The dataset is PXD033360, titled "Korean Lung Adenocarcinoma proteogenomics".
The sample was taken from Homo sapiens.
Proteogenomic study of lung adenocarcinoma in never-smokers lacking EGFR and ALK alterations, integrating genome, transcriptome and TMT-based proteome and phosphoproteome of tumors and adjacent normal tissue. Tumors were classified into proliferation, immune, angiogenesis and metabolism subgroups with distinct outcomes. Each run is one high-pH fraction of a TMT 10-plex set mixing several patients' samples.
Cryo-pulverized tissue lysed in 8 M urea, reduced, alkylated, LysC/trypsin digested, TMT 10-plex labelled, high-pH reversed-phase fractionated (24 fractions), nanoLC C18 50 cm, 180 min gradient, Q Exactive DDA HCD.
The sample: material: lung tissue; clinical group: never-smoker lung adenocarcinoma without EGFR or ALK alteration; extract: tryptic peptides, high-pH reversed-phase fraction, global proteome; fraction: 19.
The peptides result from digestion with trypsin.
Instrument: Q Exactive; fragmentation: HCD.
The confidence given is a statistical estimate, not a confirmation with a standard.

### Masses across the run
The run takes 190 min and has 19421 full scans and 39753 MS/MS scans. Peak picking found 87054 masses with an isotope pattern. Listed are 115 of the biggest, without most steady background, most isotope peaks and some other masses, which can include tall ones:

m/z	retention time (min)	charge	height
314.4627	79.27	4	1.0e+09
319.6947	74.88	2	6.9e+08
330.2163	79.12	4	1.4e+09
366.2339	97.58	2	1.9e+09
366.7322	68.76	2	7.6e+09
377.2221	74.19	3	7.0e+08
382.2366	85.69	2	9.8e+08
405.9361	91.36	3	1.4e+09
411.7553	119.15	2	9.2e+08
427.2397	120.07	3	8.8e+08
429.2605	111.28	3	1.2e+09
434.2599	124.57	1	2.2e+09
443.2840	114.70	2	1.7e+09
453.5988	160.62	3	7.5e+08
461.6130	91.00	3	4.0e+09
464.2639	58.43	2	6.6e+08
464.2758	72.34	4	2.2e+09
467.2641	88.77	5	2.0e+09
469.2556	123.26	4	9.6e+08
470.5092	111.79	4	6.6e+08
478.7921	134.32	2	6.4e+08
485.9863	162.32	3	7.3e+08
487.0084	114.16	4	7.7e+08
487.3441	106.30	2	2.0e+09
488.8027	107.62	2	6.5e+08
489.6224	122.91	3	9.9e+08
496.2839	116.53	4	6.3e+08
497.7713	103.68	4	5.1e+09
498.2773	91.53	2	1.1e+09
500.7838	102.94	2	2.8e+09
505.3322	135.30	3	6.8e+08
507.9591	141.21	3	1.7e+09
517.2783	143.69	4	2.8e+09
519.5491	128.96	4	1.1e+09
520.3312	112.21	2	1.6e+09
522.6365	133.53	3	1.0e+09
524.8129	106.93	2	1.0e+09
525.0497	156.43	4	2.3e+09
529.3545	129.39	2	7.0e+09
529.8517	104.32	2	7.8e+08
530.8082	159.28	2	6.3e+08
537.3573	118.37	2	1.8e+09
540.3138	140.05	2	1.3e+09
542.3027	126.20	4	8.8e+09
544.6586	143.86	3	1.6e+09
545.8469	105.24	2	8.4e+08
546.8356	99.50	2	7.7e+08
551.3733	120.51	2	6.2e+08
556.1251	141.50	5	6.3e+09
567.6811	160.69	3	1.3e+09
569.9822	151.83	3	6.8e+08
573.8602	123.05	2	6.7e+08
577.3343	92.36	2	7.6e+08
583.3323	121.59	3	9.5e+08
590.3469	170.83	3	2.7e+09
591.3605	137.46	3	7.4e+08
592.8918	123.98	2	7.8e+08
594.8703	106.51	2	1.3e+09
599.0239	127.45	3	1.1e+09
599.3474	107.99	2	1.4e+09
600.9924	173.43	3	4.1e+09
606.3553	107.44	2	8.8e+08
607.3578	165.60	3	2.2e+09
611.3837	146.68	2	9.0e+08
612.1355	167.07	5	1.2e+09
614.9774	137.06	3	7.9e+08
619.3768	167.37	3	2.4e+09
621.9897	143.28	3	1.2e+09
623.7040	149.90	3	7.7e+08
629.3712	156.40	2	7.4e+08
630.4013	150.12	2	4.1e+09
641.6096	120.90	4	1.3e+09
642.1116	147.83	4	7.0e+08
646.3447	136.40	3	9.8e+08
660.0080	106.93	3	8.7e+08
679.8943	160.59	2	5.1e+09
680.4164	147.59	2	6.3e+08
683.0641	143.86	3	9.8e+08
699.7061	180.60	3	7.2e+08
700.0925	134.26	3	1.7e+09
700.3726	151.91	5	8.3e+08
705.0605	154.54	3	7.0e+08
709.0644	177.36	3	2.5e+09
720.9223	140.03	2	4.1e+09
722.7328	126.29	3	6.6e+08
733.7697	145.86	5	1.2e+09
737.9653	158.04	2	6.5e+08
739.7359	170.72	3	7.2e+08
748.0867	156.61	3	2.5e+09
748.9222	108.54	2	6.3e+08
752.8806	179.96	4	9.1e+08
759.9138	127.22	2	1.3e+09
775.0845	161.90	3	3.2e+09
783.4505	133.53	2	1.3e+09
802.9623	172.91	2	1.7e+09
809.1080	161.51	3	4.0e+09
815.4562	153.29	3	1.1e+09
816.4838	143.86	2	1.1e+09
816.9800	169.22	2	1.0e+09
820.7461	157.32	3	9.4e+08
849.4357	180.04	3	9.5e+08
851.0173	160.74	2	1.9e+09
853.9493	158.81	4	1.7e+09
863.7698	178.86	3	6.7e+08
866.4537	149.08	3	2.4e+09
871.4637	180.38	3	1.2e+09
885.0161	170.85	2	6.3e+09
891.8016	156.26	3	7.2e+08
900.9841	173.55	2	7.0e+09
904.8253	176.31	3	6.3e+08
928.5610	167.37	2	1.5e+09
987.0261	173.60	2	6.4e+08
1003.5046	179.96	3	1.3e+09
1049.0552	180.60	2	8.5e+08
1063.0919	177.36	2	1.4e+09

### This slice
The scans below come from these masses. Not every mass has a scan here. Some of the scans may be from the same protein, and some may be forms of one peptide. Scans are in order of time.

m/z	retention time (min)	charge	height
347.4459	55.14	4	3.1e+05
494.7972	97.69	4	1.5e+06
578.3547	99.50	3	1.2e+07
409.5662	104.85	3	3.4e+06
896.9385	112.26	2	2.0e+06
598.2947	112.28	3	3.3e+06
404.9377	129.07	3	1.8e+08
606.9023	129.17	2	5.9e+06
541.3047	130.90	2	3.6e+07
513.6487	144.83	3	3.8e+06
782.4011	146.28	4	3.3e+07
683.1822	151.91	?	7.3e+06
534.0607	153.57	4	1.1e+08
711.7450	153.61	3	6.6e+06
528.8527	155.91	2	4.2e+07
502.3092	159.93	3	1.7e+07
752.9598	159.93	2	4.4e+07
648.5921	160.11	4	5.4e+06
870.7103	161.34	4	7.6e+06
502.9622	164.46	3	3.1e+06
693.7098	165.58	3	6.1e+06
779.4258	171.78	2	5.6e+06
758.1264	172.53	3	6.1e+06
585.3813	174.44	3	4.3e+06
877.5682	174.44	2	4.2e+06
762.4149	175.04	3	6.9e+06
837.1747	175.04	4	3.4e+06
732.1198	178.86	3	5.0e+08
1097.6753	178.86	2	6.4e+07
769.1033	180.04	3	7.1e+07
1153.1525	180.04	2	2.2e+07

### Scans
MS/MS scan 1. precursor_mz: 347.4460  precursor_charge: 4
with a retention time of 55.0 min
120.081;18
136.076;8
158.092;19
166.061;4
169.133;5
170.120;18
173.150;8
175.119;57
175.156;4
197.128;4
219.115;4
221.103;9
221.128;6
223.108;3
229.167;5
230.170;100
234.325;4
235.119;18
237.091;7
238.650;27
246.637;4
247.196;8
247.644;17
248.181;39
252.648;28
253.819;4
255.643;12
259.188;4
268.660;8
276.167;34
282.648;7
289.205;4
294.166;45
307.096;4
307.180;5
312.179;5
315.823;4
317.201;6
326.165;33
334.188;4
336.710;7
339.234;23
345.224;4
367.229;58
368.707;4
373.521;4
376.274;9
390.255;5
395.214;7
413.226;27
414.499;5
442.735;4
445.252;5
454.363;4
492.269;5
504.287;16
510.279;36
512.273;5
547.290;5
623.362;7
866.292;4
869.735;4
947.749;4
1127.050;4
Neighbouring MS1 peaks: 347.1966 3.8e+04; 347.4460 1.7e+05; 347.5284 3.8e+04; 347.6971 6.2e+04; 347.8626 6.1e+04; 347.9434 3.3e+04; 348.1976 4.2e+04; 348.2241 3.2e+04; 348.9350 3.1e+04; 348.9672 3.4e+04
Candidates:
  (tmt)-HHM(ox)ILPHTR - firm
Protein: FAST kinase domain-containing protein 5, mitochondrial (FASTKD5, Q7L8L6)
Assignments:
158.092  y1-NH3
175.119  y1
230.170  cleaved tag
235.119  internal PH
246.637  y4-H2O 2+
252.648  b2 2+
255.643  y4 2+
276.167  y2
326.165  b3 2+
339.234  a1
367.229  b1
395.214  y3-H2O
413.226  y3
492.269  y4-H2O
504.287  b2
510.279  y4
623.362  y5

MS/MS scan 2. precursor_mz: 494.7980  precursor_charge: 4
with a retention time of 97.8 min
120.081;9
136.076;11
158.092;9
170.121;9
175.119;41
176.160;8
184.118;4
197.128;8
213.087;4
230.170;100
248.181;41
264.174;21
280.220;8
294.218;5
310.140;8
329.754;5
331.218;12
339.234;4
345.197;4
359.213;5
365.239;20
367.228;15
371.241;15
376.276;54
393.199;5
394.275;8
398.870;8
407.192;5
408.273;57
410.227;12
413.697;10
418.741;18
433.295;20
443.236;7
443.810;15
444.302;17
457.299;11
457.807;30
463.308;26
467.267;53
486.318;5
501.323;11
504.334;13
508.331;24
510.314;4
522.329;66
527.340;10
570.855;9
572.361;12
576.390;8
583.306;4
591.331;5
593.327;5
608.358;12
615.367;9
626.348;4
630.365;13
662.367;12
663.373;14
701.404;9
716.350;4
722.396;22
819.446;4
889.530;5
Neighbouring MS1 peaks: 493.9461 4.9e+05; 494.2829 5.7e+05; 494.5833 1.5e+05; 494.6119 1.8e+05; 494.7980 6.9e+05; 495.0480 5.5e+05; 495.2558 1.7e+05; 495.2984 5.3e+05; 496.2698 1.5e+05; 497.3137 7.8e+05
Candidates:
  (tmt)-K(tmt)VEVEPPPDRPVR - firm
Protein: Bromodomain-containing protein 9 (BRD9, Q9H8M2)
Assignments:
158.092  y1-NH3
175.119  y1
230.170  cleaved tag
264.174  y4 2+
294.218  b1 2+
310.140  internal PPD
371.241  y3
407.192  internal PPPD
408.273  b3 2+
410.227  y7-NH3 2+
418.741  y7 2+
457.807  b4 2+
467.267  y8 2+
510.314  y4-NH3
522.329  b5 2+
527.340  y4
570.855  b6 2+
722.396  y6-NH3
819.446  y7-NH3

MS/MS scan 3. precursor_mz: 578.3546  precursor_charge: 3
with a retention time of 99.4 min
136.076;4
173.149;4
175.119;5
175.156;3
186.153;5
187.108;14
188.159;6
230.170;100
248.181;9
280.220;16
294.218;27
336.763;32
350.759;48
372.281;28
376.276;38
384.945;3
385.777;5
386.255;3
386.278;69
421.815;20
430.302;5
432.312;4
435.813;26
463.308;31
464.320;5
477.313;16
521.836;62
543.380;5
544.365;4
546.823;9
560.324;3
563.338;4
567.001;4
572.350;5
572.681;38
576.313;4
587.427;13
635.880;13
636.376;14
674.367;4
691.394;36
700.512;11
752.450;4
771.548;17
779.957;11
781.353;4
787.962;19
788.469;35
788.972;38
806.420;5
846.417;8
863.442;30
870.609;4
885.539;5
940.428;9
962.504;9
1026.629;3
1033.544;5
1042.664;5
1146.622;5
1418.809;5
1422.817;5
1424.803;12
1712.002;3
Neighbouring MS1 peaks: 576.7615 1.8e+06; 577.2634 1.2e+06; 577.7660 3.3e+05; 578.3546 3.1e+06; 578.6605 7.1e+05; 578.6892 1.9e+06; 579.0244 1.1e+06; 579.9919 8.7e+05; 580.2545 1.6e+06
Candidates:
  (tmt)-K(tmt)LAVGDNNSK(tmt) - firm
Protein: Ras GTPase-activating-like protein IQGAP1 (IQGAP1, P46940)
Assignments:
230.170  cleaved tag
294.218  b1 2+
350.759  b2 2+
376.276  y1
386.278  b3 2+
435.813  b4 2+
463.308  y2
464.320  b5 2+
521.836  b6 2+
560.324  y3-NH3
572.350  precursor-H2O 3+
572.681  precursor-NH3 3+
587.427  b1
635.880  b8 2+
636.376  b8 2+ 13C
674.367  y4-NH3
691.394  y4
700.512  b2
771.548  b3
806.420  y5
846.417  y6-NH3
863.442  y6
870.609  b4
962.504  y7
1033.544  y8
1042.664  b6
1146.622  y9

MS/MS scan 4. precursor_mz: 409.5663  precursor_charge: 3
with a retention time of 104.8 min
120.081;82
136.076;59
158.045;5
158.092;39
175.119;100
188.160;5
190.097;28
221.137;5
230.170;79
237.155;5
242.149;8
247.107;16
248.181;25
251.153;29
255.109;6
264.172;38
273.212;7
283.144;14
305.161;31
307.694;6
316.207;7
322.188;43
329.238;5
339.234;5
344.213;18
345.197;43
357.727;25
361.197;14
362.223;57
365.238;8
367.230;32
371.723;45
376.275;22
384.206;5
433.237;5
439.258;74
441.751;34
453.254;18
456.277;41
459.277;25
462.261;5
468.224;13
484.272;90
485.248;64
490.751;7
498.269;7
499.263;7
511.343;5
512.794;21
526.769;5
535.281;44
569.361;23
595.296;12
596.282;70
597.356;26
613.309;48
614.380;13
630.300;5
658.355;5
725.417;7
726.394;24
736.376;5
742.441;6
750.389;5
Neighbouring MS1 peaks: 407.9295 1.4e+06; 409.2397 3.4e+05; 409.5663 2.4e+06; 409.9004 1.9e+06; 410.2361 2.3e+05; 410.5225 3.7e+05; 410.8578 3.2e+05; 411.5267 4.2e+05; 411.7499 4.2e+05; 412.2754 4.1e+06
Candidates:
  (tmt)-DRLQYFR - firm
Protein: Ras GTPase-activating-like protein IQGAP1 (IQGAP1, P46940)
Assignments:
120.081  F immonium
136.076  Y immonium
158.092  y1-NH3
175.119  y1
230.170  cleaved tag
242.149  b2-H2O 2+
251.153  b2 2+
305.161  y2-NH3
307.694  b3 2+
322.188  y2
345.197  b1
371.723  b4 2+
433.237  y6-NH3 2+
441.751  y6 2+
453.254  b5 2+
468.224  y3-NH3
484.272  b2-NH3
485.248  y3
595.296  y4-H2O
596.282  y4-NH3
597.356  b3-NH3
613.309  y4
614.380  b3
725.417  b4-NH3
726.394  y5
742.441  b4

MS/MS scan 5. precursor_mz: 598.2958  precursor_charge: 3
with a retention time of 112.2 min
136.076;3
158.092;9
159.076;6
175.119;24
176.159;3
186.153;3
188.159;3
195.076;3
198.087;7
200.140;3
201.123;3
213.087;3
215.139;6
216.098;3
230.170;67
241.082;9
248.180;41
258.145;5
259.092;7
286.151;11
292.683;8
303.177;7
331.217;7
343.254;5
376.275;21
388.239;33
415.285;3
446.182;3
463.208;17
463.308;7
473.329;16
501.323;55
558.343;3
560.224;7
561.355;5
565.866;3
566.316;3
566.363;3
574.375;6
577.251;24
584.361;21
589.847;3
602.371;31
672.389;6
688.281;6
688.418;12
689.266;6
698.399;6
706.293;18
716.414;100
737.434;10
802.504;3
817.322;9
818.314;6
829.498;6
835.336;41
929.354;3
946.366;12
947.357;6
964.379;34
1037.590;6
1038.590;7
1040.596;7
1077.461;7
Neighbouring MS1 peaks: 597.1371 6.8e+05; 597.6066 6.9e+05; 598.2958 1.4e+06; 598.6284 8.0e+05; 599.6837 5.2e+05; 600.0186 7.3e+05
Candidates:
  (tmt)-TGLTNIEEENC(cam)QR - firm
Protein: Ras GTPase-activating-like protein IQGAP1 (IQGAP1, P46940)
Assignments:
158.092  y1-NH3
175.119  y1
198.087  internal TN-H2O
215.139  internal LT
216.098  internal TN
230.170  cleaved tag
241.082  internal EE-H2O
259.092  internal EE
286.151  y2-NH3
303.177  y2
331.217  b1
388.239  b2
446.182  y3-NH3
463.208  y3
473.329  a3
501.323  b3
560.224  y4-NH3
574.375  a4
577.251  y4
584.361  b4-H2O
602.371  b4
688.281  y5-H2O
688.418  a5
689.266  y5-NH3
698.399  b5-H2O
706.293  y5
716.414  b5
817.322  y6-H2O
818.314  y6-NH3
829.498  b6
835.336  y6
946.366  y7-H2O
947.357  y7-NH3
964.379  y7
1077.461  y8

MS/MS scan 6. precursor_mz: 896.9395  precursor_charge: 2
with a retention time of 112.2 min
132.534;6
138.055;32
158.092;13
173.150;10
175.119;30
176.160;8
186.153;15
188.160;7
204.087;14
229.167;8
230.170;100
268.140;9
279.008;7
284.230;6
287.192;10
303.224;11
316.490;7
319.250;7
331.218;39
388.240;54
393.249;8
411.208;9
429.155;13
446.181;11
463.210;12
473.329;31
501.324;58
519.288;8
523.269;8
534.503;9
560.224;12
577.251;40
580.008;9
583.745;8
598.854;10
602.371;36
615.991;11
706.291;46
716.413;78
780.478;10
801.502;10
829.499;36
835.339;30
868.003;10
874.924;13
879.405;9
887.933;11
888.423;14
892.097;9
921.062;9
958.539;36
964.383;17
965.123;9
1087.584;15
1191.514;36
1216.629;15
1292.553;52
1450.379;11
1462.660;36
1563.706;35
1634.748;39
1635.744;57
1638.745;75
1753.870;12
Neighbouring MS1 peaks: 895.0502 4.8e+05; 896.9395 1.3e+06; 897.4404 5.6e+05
The same neutral mass as scan 5, at another charge and at about the same time. Shared peaks include scan 5's b5, b6, y1, y3, y4, y5, y6 and y7.
Candidates:
  (tmt)-TGLTNIEEENC(cam)QR - firm
Protein: Ras GTPase-activating-like protein IQGAP1 (IQGAP1, P46940)
Assignments:
158.092  y1-NH3
175.119  y1
230.170  cleaved tag
303.224  a1
331.218  b1
388.240  b2
446.181  y3-NH3
463.210  y3
473.329  a3
501.324  b3
560.224  y4-NH3
577.251  y4
602.371  b4
706.291  y5
716.413  b5
801.502  a6
829.499  b6
835.339  y6
887.933  precursor-H2O 2+
888.423  precursor-NH3 2+
958.539  b7
964.383  y7
1087.584  b8
1191.514  y9
1216.629  b9
1292.553  y10
1462.660  y12

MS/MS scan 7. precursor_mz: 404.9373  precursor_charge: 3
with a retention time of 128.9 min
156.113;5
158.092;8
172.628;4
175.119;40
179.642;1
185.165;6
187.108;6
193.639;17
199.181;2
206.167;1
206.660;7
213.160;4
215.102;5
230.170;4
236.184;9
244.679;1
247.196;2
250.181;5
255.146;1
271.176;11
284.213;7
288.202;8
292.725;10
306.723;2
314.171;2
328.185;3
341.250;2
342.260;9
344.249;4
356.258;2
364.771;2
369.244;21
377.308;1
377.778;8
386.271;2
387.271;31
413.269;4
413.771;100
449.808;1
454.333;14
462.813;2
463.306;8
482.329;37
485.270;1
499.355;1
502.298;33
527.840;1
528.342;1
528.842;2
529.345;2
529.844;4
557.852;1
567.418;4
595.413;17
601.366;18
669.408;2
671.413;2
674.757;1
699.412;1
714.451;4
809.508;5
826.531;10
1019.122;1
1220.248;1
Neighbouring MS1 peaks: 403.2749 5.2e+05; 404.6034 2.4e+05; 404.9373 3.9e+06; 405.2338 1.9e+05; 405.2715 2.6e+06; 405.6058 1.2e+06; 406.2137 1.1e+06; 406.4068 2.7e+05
Candidates:
  (tmt)-RLIVDVIR - firm
Protein: Ras GTPase-activating-like protein IQGAP1 (IQGAP1, P46940)
Assignments:
158.092  y1-NH3
175.119  y1
185.165  internal IV-CO
187.108  internal VD-CO
193.639  b1 2+
213.160  internal IV
215.102  internal VD
230.170  cleaved tag
250.181  b2 2+
271.176  y2-NH3
288.202  y2
306.723  b3 2+
314.171  internal VDV
328.185  internal IVD
356.258  b4 2+
386.271  b1
387.271  y3
413.771  b5 2+
463.306  b6 2+
482.329  b2-NH3
485.270  y4-NH3
499.355  b2
502.298  y4
595.413  b3-NH3
601.366  y5
714.451  y6
809.508  b5-NH3
826.531  b5

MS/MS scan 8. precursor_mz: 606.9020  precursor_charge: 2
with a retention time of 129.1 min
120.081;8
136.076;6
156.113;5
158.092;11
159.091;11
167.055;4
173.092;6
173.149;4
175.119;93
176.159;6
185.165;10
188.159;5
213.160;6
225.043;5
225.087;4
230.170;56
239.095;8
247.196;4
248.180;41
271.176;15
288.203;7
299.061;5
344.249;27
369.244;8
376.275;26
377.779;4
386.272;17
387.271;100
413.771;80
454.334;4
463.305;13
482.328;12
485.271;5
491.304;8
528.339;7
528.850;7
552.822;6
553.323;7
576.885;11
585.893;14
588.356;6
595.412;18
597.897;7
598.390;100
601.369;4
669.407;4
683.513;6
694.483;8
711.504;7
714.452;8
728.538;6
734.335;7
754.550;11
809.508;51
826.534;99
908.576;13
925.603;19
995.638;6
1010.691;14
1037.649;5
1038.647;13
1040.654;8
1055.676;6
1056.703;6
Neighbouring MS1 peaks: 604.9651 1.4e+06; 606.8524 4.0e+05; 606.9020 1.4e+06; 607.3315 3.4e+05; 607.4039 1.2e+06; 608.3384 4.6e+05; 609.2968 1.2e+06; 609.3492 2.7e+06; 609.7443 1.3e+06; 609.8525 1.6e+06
The same neutral mass as scan 7, in a different charge state and at about the same time. Recurring here: that scan's b5, b5 2+, b6 2+, y1, y2, y3, y5 and y6.
Candidates:
  (tmt)-RLIVDVIR - firm
Protein: Ras GTPase-activating-like protein IQGAP1 (IQGAP1, P46940)
Assignments:
158.092  y1-NH3
175.119  y1
185.165  internal IV-CO
213.160  internal IV
230.170  cleaved tag
271.176  y2-NH3
288.203  y2
386.272  b1
387.271  y3
413.771  b5 2+
463.305  b6 2+
482.328  b2-NH3
485.271  y4-NH3
595.412  b3-NH3
597.897  precursor-H2O 2+
598.390  precursor-NH3 2+
601.369  y5
683.513  a4
694.483  b4-NH3
711.504  b4
714.452  y6
809.508  b5-NH3
826.534  b5
908.576  b6-NH3
925.603  b6

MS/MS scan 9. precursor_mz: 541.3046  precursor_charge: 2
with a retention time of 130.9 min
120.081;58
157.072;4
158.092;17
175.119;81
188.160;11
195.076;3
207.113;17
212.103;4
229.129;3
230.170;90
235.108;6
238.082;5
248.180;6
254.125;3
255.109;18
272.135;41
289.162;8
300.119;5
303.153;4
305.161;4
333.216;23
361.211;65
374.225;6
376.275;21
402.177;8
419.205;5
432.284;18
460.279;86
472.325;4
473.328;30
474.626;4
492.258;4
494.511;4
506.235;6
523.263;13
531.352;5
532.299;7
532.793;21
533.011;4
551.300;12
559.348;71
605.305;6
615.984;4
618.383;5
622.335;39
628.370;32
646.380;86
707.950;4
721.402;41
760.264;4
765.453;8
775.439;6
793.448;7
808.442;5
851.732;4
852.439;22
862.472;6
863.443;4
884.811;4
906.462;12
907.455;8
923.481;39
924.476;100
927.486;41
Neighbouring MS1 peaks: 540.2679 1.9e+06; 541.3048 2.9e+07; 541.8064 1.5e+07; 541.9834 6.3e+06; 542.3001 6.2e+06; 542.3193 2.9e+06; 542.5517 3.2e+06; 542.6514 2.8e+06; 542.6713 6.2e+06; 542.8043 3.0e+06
Candidates:
  (tmt)-MVVSFNR - firm
Protein: Ras GTPase-activating-like protein IQGAP1 (IQGAP1, P46940) (or a close relative)
Assignments:
120.081  F immonium
158.092  y1-NH3
175.119  y1
207.113  internal SF-CO
230.170  cleaved tag
235.108  internal SF
272.135  y2-NH3
289.162  y2
303.153  y5-NH3 2+
333.216  a1
361.211  b1
419.205  y3-NH3
432.284  a2
460.279  b2
506.235  y4-NH3
523.263  y4
531.352  a3
532.299  precursor-H2O 2+
532.793  precursor-NH3 2+
559.348  b3
605.305  y5-NH3
618.383  a4
622.335  y5
628.370  b4-H2O
646.380  b4
721.402  y6
765.453  a5
775.439  b5-H2O
793.448  b5

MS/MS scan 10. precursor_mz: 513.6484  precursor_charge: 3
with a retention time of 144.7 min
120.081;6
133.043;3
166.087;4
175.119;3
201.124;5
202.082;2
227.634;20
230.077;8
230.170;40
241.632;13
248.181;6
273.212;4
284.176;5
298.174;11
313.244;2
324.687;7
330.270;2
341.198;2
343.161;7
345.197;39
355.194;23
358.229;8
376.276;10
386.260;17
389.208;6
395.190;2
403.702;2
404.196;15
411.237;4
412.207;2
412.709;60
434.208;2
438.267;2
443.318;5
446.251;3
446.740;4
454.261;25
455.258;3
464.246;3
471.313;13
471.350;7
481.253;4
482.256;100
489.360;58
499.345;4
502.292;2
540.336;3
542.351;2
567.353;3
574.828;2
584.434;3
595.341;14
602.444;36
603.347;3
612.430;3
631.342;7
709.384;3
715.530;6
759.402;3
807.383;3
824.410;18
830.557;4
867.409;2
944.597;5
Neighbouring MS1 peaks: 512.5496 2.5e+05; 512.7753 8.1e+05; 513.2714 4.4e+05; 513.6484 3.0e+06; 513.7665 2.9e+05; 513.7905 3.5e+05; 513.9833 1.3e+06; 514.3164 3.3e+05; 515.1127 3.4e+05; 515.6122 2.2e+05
Candidates:
  (tmt)-DHINDIIK(tmt)I - firm
Protein: Ras GTPase-activating-like protein IQGAP1 (IQGAP1, P46940)
Assignments:
202.082  internal ND-CO
230.077  internal ND
230.170  cleaved tag
241.632  b2 2+
298.174  b3 2+
343.161  internal IND
345.197  b1
355.194  b4 2+
403.702  b5-H2O 2+
404.196  b5-NH3 2+
412.709  b5 2+
454.261  a2
464.246  b2-H2O
471.350  y2-H2O
482.256  b2
489.360  y2
584.434  y3-H2O
595.341  b3
602.444  y3
709.384  b4
715.530  y4
807.383  b5-NH3
824.410  b5
830.557  y5
944.597  y6

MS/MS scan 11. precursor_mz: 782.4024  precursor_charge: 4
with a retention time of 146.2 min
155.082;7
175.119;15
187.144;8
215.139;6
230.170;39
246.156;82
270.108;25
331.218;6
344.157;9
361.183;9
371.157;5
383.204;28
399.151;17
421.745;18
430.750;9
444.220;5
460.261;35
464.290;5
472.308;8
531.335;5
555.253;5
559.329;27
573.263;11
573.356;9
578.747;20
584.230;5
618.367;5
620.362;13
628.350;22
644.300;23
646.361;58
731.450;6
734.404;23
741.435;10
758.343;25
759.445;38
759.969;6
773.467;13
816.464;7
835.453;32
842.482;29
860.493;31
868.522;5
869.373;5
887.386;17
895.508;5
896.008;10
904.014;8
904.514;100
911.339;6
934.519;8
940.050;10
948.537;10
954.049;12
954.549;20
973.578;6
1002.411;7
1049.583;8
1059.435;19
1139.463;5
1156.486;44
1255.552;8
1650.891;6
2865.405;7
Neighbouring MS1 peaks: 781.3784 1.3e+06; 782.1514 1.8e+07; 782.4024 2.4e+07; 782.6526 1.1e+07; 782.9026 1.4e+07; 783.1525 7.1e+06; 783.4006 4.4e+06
Candidates:
  (tmt)-TEVSLTLTNK(tmt)FDVPGDENAEM(ox)DAR - good
Protein: Ras GTPase-activating-like protein IQGAP1 (IQGAP1, P46940)
Assignments:
155.082  internal PG
175.119  y1
187.144  internal LT-CO
215.139  internal LT
230.170  cleaved tag
246.156  y2
270.108  internal PGD
331.218  b1
344.157  y3-NH3
361.183  y3
399.151  internal PGDE
444.220  y4-CH4SO
460.261  b2
472.308  internal NK(tmt)
531.335  a3
559.329  b3
573.263  y5-CH4SO
573.356  internal TNK(tmt)
584.230  internal PGDENA
618.367  a4
620.362  internal K(tmt)FD
628.350  b4-H2O
644.300  y6-CH4SO
646.361  b4
731.450  a5
734.404  internal NK(tmt)FD
741.435  b5-H2O
758.343  y7-CH4SO
759.445  b5
773.467  b10 2+
842.482  b6-H2O
860.493  b6
887.386  y8-CH4SO
895.508  b12-H2O 2+
896.008  b12-NH3 2+
904.514  b12 2+
954.049  b13 2+
954.549  b13 2+ 13C
973.578  b7
1002.411  y9-CH4SO
1059.435  y10-CH4SO
1156.486  y11-CH4SO
1255.552  y12-CH4SO

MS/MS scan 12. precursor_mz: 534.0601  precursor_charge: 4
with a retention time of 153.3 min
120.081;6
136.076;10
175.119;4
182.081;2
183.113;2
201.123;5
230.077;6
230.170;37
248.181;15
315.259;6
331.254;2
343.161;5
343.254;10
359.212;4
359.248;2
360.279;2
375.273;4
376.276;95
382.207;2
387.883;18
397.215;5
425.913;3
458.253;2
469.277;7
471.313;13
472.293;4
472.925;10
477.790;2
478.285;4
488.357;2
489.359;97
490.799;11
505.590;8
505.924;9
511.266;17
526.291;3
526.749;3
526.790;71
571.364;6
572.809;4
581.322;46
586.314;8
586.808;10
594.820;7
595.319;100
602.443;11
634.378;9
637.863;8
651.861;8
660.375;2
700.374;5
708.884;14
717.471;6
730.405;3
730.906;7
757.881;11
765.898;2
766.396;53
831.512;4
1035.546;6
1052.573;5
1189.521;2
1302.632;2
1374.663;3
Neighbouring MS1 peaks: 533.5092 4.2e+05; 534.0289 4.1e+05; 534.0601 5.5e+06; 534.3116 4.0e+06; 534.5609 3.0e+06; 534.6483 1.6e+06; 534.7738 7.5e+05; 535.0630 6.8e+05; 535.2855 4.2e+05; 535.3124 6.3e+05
Candidates:
  (tmt)-LQYFRDHINDIIK(tmt) - firm
Protein: Ras GTPase-activating-like protein IQGAP1 (IQGAP1, P46940)
Assignments:
120.081  F immonium
136.076  Y immonium
230.077  internal ND
230.170  cleaved tag
315.259  a1
343.161  internal IND
343.254  b1
359.248  y1-NH3
376.276  y1
397.215  b7 3+
469.277  b5 2+
471.313  b2
472.925  b9 3+
489.359  y2
511.266  b10 3+
526.790  b6 2+
586.314  b7-H2O 2+
586.808  b7-NH3 2+
595.319  b7 2+
602.443  y3
634.378  b3
651.861  b8 2+
700.374  b9-NH3 2+
708.884  b9 2+
717.471  y4
757.881  b10-NH3 2+
766.396  b10 2+
831.512  y5
1035.546  b6-NH3
1052.573  b6

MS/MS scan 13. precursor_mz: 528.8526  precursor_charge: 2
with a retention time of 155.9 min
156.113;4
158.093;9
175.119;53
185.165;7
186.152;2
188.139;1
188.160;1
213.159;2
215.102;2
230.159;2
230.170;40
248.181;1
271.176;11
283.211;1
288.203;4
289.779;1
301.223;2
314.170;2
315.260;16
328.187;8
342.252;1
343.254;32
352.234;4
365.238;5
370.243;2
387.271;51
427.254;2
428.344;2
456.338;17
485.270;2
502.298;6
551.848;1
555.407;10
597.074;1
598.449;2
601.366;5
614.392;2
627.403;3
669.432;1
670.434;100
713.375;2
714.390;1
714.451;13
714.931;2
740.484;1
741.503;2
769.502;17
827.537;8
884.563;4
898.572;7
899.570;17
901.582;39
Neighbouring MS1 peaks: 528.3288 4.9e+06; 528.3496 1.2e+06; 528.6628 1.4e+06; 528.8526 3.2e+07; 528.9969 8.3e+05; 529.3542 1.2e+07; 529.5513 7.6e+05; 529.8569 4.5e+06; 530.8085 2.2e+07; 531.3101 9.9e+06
Relative to scan 8, this peptide measures about 156.10 Da lighter. The peaks in common include that scan's y1, y2, y3, y5 and y6. Shifted by that mass: that scan's b4 to 555.407 (b3 here), b5 to 670.434 (b4 here), b6 to 769.502 (b5 here).
Candidates:
  (tmt)-LIVDVIR - firm
Protein: Ras GTPase-activating-like protein IQGAP1 (IQGAP1, P46940)
Assignments:
158.093  y1-NH3
175.119  y1
185.165  internal IV-CO
213.159  internal IV
215.102  internal VD
230.170  cleaved tag
271.176  y2-NH3
288.203  y2
314.170  internal VDV
315.260  a1
328.187  internal IVD
343.254  b1
370.243  y3-NH3
387.271  y3
427.254  internal IVDV
428.344  a2
456.338  b2
485.270  y4-NH3
502.298  y4
555.407  b3
601.366  y5
670.434  b4
714.451  y6
741.503  a5
769.502  b5

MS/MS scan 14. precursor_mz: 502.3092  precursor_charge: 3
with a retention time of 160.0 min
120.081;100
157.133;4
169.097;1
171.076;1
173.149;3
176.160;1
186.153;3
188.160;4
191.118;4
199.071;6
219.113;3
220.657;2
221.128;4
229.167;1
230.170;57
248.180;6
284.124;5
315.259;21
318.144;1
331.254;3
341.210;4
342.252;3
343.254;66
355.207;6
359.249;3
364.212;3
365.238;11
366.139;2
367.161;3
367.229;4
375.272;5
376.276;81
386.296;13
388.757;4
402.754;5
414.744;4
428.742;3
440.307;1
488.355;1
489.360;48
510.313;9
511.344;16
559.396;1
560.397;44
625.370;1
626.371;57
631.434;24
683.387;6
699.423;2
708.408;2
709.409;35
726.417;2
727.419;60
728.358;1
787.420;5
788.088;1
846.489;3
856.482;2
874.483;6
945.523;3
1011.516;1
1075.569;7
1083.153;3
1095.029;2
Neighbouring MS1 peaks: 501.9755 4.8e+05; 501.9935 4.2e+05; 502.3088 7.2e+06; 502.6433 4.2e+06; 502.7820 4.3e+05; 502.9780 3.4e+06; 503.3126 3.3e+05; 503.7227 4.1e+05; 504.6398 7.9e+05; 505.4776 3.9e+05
Candidates:
  (tmt)-IPADTFAALK(tmt) - firm
Protein: Ras GTPase-activating-like protein IQGAP1 (IQGAP1, P46940)
Assignments:
120.081  F immonium
169.097  internal PA
191.118  internal FA-CO
219.113  internal FA
230.170  cleaved tag
284.124  internal PAD
315.259  a1
343.254  b1
359.249  y1-NH3
376.276  y1
440.307  b2
489.360  y2
511.344  b3
560.397  y3
626.371  b4
631.434  y4
699.423  a5
709.409  b5-H2O
727.419  b5
846.489  a6
856.482  b6-H2O
874.483  b6
945.523  b7

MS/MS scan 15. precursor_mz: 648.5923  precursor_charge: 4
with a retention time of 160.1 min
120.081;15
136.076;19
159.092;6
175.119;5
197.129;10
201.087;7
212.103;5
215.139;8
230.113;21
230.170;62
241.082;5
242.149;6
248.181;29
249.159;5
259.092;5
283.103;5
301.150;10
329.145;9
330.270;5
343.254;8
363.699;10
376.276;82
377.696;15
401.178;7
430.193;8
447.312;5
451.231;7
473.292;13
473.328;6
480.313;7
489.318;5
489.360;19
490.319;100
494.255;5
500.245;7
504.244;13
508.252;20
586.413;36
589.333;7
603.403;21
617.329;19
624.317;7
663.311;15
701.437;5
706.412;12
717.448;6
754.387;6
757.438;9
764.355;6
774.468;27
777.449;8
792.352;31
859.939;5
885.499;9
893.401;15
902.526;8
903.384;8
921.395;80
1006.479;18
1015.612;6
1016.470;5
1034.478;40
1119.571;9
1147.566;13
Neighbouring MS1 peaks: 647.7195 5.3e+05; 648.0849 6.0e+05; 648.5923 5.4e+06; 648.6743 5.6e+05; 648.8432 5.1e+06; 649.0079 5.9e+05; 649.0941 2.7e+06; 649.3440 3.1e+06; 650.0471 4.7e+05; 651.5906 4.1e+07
Candidates:
  ERDVYEELLTQAEIQGNINK(tmt) - firm
Protein: Ras GTPase-activating-like protein IQGAP1 (IQGAP1, P46940)
Assignments:
136.076  Y immonium
197.129  internal LT-H2O
201.087  internal AE
212.103  internal TQ-H2O
215.139  internal LT
230.113  internal TQ
230.170  cleaved tag
241.082  internal EE-H2O
242.149  internal IQ
259.092  internal EE
301.150  internal TQA
329.145  internal QAE
376.276  y1
401.178  b3
430.193  internal TQAE
473.292  y2-NH3
490.319  y2
500.245  b4
603.403  y3
663.311  b5
717.448  y4
757.438  y5-NH3
764.355  a6
774.468  y5
792.352  b6
885.499  y6-NH3
893.401  a7
902.526  y6
903.384  b7-H2O
921.395  b7
1006.479  a8
1015.612  y7
1016.470  b8-H2O
1034.478  b8
1119.571  a9
1147.566  b9

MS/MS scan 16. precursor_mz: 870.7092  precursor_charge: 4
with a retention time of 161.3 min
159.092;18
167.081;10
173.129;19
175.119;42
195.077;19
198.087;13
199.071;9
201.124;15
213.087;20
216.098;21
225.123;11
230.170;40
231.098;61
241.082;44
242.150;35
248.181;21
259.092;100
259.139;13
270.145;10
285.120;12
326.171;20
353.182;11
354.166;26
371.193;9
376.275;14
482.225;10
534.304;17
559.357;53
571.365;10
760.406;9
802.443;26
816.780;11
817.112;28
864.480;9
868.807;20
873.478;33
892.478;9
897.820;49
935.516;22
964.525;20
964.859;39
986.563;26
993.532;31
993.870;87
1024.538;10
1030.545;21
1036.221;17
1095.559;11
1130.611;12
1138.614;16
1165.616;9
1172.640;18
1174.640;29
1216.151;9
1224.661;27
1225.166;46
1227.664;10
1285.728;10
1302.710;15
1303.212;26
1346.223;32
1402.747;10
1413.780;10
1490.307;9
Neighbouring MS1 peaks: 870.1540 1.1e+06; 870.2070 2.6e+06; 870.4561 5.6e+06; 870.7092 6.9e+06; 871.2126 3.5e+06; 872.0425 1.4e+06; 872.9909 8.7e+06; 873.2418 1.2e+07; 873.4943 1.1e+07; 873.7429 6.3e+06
Candidates:
  (tmt)-EEIQSSISGVTAAYNREQLWLANEGLITR as its M+2 isotope - tentative
  (tmt)-EEIQSSISGVTAAYN(deam)REQLWLANEGLITR as its M+1 isotope - speculative
A deamidated peptide is hard to tell from a heavier isotope of the unmodified one.
Protein: Ras GTPase-activating-like protein IQGAP1 (IQGAP1, P46940)
Assignments (first sequence):
159.092  W immonium
175.119  y1
230.170  cleaved tag
259.139  y2-NH3
559.357  y5
802.443  y7
873.478  y8
986.563  y9
1172.640  y10
1285.728  y11
1413.780  y12

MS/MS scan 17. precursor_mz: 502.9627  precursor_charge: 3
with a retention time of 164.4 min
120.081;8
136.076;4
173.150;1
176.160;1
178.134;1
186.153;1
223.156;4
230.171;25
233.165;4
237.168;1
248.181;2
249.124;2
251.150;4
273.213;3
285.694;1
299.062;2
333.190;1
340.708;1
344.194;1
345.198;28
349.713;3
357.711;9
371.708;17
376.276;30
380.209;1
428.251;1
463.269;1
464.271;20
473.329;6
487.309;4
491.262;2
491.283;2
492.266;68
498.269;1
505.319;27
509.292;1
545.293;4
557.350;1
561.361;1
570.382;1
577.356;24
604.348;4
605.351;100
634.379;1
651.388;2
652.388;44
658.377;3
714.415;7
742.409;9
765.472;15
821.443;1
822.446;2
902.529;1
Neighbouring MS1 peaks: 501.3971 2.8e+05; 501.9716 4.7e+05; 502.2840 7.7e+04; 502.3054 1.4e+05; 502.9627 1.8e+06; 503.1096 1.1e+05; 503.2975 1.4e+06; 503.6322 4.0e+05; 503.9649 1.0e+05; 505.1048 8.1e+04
Candidates:
  (tmt)-DFLHLFEK(tmt) - firm
Protein: GTP-binding protein 10 (GTPBP10, A4D1E9)
Assignments:
120.081  F immonium
223.156  internal LH-CO
230.171  cleaved tag
251.150  internal LH
345.198  b1
371.708  b4 2+
376.276  y1
428.251  b5 2+
464.271  a2
487.309  y2-H2O
492.266  b2
505.319  y2
577.356  a3
605.351  b3
634.379  y3-H2O
652.388  y3
714.415  a4
742.409  b4
765.472  y4
902.529  y5

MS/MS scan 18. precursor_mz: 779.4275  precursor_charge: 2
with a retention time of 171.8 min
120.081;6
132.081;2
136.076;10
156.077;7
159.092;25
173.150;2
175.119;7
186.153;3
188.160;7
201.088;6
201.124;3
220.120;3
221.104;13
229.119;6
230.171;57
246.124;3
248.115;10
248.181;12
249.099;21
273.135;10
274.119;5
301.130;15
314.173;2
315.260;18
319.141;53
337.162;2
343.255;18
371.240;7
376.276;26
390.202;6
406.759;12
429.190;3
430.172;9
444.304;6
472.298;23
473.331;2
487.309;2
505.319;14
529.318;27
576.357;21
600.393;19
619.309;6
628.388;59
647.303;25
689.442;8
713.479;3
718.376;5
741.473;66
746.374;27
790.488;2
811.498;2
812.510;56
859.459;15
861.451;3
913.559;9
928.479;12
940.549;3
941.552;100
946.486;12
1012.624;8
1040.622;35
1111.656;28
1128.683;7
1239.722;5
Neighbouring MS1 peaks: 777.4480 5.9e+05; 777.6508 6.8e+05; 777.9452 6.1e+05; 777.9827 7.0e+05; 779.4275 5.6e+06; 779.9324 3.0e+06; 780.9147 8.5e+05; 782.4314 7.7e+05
Candidates:
  (tmt)-LEGVLAEVAQHY - firm
Protein: Ras GTPase-activating-like protein IQGAP1 (IQGAP1, P46940)
Assignments:
136.076  Y immonium
201.088  internal AE
201.124  internal EV-CO
229.119  internal EV
230.171  cleaved tag
301.130  y2-H2O
314.173  internal LAE
315.260  a1
319.141  y2
337.162  internal AQH
343.255  b1
429.190  y3-H2O
430.172  y3-NH3
444.304  a2
472.298  b2
529.318  b3
600.393  a4
628.388  b4
713.479  a5
741.473  b5
812.510  b6
913.559  a7
941.552  b7
1012.624  a8
1040.622  b8
1111.656  b9
1239.722  b10

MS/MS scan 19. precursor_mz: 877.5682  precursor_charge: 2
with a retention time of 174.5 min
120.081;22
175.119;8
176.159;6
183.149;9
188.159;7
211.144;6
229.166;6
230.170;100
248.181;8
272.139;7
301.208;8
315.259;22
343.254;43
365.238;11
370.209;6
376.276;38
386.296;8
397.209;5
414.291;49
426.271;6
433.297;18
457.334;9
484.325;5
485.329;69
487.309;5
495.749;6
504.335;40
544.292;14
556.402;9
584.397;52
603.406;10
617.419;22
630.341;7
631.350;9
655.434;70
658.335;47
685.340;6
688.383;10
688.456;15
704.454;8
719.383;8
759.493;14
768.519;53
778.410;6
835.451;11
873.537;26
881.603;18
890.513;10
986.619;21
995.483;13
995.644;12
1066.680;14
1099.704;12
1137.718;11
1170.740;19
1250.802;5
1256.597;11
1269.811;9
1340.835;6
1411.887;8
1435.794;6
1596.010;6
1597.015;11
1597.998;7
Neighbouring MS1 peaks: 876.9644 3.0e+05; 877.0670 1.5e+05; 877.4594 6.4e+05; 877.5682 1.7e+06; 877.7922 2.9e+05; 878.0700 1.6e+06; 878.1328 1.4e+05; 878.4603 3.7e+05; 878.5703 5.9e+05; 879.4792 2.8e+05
Candidates:
  (tmt)-LAAVALINAAIQK(tmt) - firm
Protein: Ras GTPase-activating-like protein IQGAP1 (IQGAP1, P46940)
Assignments:
230.170  cleaved tag
315.259  a1
343.254  b1
370.209  internal INAA
376.276  y1
386.296  a2
414.291  b2
457.334  a3
485.329  b3
487.309  y2-NH3
504.335  y2
556.402  a4
584.397  b4
617.419  y3
655.434  b5
688.456  y4
759.493  y5
768.519  b6
873.537  y6
881.603  b7
986.619  y7
995.644  b8
1066.680  b9
1099.704  y8
1137.718  b10
1170.740  y9
1250.802  b11
1269.811  y10
1340.835  y11
1411.887  y12

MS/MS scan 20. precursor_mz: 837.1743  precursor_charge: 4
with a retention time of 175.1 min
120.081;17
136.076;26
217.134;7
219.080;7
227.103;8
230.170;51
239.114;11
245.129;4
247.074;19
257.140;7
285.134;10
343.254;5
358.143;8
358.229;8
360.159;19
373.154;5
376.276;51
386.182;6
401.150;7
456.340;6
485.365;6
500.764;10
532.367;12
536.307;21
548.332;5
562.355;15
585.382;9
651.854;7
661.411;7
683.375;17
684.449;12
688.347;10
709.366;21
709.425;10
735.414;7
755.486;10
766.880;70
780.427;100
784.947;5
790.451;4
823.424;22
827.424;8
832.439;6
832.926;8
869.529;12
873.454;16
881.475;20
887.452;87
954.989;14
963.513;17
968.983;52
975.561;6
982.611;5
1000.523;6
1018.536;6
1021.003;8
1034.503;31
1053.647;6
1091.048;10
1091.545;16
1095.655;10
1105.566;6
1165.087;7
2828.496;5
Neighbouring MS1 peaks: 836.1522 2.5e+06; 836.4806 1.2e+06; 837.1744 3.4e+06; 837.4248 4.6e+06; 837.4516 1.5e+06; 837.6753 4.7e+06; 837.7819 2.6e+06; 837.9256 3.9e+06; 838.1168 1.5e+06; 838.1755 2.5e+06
Candidates:
  (tmt)-QAGSDRPFTLDDLQYMIFHTPFC(cam)K(tmt) - firm
Protein: Hydroxymethylglutaryl-CoA synthase, mitochondrial (HMGCS2, P54868)
Assignments:
120.081  F immonium
136.076  Y immonium
217.134  internal PF-CO
230.170  cleaved tag
239.114  internal HT
245.129  internal PF
257.140  internal FH-CO
285.134  internal FH
358.229  b1
376.276  y1
386.182  internal FHT
500.764  y6-H2O 2+
536.307  y2
651.854  b10 2+
683.375  y3
688.347  b5
709.366  b11 2+
766.880  b12 2+
780.427  y4
823.424  b13 2+
827.424  b6-NH3
832.926  precursor-NH3 4+
881.475  y5
887.452  b14 2+
968.983  b15 2+
1000.523  y6-H2O
1018.536  y6
1034.503  b16 2+
1091.048  b17 2+
1091.545  b17 2+ 13C

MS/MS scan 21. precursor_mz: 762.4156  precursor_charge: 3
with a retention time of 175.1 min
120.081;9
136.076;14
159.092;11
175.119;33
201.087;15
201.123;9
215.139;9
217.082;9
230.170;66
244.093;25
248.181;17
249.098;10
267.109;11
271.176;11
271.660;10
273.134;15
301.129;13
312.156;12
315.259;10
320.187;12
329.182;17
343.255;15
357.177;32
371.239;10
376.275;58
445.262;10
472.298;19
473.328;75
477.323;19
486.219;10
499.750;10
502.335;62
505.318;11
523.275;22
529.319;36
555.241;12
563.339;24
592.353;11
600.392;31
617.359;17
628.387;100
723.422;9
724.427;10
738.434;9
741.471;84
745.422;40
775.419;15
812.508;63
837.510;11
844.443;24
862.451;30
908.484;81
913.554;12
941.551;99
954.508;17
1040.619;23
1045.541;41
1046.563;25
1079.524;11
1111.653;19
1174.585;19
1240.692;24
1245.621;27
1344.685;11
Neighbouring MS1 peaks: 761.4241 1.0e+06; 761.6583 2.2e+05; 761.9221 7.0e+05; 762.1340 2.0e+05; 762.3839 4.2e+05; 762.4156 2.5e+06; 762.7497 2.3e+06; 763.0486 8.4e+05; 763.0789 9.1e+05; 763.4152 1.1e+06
Against scan 18, this peptide measures about 727.38 Da heavier. Recurring here: that scan's b2, b3, b4, b5, b6, b7, b8 and b9.
Candidates:
  (tmt)-LEGVLAEVAQ(deam)HYQDTLIR - firm
Protein: Ras GTPase-activating-like protein IQGAP1 (IQGAP1, P46940)
Assignments:
136.076  Y immonium
175.119  y1
201.087  internal AE
215.139  internal TL
217.082  internal DT
230.170  cleaved tag
244.093  internal QD
267.109  internal Q(deam)H
271.176  y2-NH3
273.134  internal HY-CO
301.129  internal HY
315.259  a1
343.255  b1
472.298  b2
502.335  y4
523.275  y8 2+
529.319  b3
600.392  a4
617.359  y5
628.387  b4
741.471  b5
745.422  y6
812.508  b6
908.484  y7
913.554  a7
941.551  b7
1040.619  b8
1045.541  y8
1111.653  b9
1174.585  y9
1240.692  b10
1245.621  y10
1344.685  y11

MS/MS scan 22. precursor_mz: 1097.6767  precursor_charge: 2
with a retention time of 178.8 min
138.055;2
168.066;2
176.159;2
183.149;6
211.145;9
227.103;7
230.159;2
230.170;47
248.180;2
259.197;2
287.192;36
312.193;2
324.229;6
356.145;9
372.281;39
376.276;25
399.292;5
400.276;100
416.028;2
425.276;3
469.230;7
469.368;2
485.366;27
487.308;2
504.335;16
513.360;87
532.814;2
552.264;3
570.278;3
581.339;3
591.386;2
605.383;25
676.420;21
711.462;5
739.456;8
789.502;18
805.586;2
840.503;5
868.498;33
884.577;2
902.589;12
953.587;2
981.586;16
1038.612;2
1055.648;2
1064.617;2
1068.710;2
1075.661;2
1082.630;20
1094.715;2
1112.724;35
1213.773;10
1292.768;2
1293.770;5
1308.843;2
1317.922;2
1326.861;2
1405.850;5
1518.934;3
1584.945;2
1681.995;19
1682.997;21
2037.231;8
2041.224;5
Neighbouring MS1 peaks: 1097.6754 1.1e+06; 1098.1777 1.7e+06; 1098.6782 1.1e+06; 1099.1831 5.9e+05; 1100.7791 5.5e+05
Candidates:
  (tmt)-GLLPEELTPLILATQK(tmt) - firm
Protein: Electron transfer flavoprotein subunit alpha, mitochondrial (ETFA, P13804)
Assignments:
183.149  internal LP-CO
211.145  internal LP
227.103  internal PE
230.170  cleaved tag
259.197  a1
287.192  b1
312.193  internal LTP
324.229  internal LLP
356.145  internal PEE
372.281  a2
376.276  y1
400.276  b2
425.276  internal LTPL
469.230  internal LPEE
485.366  a3
487.308  y2-NH3
504.335  y2
513.360  b3
570.278  internal PEELT
605.383  y3
676.420  y4
711.462  a5
739.456  b5
789.502  y5
840.503  a6
868.498  b6
884.577  y6-H2O
902.589  y6
953.587  a7
981.586  b7
1064.617  b8-H2O
1082.630  b8
1094.715  y8-H2O
1112.724  y8
1213.773  y9
1292.768  b10
1308.843  y10-H2O
1326.861  y10
1405.850  b11
1518.934  b12
1584.945  y12
1681.995  y13
1682.997  y13 13C

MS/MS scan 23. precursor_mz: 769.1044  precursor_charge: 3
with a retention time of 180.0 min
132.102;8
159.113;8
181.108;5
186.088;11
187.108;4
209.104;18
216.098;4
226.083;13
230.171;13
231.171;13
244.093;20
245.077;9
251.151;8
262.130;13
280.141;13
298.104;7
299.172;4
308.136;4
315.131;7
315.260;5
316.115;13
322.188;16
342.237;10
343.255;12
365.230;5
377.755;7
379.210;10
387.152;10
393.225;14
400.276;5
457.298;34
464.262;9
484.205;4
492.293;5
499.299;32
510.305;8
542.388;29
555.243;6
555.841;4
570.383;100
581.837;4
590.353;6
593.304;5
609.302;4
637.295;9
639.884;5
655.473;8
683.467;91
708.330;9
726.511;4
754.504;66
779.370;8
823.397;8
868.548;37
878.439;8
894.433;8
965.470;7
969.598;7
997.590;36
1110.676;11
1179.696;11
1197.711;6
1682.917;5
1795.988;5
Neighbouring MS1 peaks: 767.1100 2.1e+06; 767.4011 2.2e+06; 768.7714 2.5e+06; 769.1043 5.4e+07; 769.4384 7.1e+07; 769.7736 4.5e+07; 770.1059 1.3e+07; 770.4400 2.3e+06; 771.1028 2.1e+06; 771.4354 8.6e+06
Candidates:
  (tmt)-IGGILANELSVDEAALHAAVI - firm
Protein: Ras GTPase-activating-like protein IQGAP1 (IQGAP1, P46940) (or a close relative)
Assignments:
132.102  y1
159.113  internal SV-CO
181.108  internal HA-CO
186.088  internal AN
187.108  internal SV
209.104  internal HA
216.098  internal NE-CO
226.083  internal NE-H2O
230.171  cleaved tag
231.171  y2
244.093  internal NE
245.077  internal DE
251.151  internal LH
280.141  internal HAA
298.104  internal DEA-H2O
299.172  internal LAN
315.131  internal ANE
315.260  a1
316.115  internal DEA
322.188  internal ALH
343.255  b1
379.210  internal HAAV
387.152  internal DEAA
393.225  internal AALH
400.276  b2
457.298  b3
510.305  y5
542.388  a4
570.383  b4
655.473  a5
683.467  b5
726.511  a6
754.504  b6
868.548  b7
969.598  a8
997.590  b8
1110.676  b9
1179.696  b10-H2O
1197.711  b10
1682.917  b15

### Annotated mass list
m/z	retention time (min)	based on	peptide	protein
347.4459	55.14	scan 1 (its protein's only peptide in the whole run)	(tmt)-HHM(ox)ILPHTR	FASTKD5 (rests on one peptide)
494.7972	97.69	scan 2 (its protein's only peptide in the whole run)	(tmt)-K(tmt)VEVEPPPDRPVR	BRD9 (rests on one peptide)
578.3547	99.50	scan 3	(tmt)-K(tmt)LAVGDNNSK(tmt)	IQGAP1
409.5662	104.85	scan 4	(tmt)-DRLQYFR	IQGAP1
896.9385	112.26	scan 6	(tmt)-TGLTNIEEENC(cam)QR	IQGAP1
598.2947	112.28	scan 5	(tmt)-TGLTNIEEENC(cam)QR	IQGAP1
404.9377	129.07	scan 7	(tmt)-RLIVDVIR	IQGAP1
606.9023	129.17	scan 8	(tmt)-RLIVDVIR	IQGAP1
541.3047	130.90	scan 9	(tmt)-MVVSFNR	IQGAP1 (or a close relative)
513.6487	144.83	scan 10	(tmt)-DHINDIIK(tmt)I	IQGAP1
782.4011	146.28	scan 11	(tmt)-TEVSLTLTNK(tmt)FDVPGDENAEM(ox)DAR	IQGAP1
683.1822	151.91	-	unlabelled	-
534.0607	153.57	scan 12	(tmt)-LQYFRDHINDIIK(tmt)	IQGAP1
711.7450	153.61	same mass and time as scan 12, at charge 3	(tmt)-LQYFRDHINDIIK(tmt)	IQGAP1
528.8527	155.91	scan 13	(tmt)-LIVDVIR	IQGAP1
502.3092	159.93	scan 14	(tmt)-IPADTFAALK(tmt)	IQGAP1
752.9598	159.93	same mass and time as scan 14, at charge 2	(tmt)-IPADTFAALK(tmt)	IQGAP1
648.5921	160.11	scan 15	ERDVYEELLTQAEIQGNINK(tmt)	IQGAP1
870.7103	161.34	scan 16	(tmt)-EEIQSSISGVTAAYNREQLWLANEGLITR as its M+2 isotope (uncertain)	IQGAP1
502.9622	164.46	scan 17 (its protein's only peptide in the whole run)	(tmt)-DFLHLFEK(tmt)	GTPBP10 (rests on one peptide)
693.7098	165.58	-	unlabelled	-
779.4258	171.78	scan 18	(tmt)-LEGVLAEVAQHY	IQGAP1
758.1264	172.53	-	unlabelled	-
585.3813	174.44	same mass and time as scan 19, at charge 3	(tmt)-LAAVALINAAIQK(tmt)	IQGAP1
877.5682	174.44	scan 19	(tmt)-LAAVALINAAIQK(tmt)	IQGAP1
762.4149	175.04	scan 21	(tmt)-LEGVLAEVAQ(deam)HYQDTLIR	IQGAP1
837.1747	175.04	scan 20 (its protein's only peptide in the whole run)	(tmt)-QAGSDRPFTLDDLQYMIFHTPFC(cam)K(tmt)	HMGCS2 (rests on one peptide)
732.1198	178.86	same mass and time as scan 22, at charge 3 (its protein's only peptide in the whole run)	(tmt)-GLLPEELTPLILATQK(tmt)	ETFA (rests on one peptide)
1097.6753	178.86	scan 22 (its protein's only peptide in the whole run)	(tmt)-GLLPEELTPLILATQK(tmt)	ETFA (rests on one peptide)
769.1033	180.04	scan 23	(tmt)-IGGILANELSVDEAALHAAVI	IQGAP1 (or a close relative)
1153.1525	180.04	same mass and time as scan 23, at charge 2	(tmt)-IGGILANELSVDEAALHAAVI	IQGAP1 (or a close relative)

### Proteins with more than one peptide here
- Scans 3, 4, 5, 6, 7, 8, 9, 10, 11, 12, 13, 14, 15, 16, 18, 19, 21 and 23: 16 peptides of Ras GTPase-activating-like protein IQGAP1 (IQGAP1, P46940). These scans cover residues 202-222, 232-241, 283-302, 389-401, 484-496, 568-585, 675-684, 723-751, 827-842, 1054-1060, 1359-1382 and 1390-1397 of its 1657 residues. 2 of the peptides could also come from a close relative.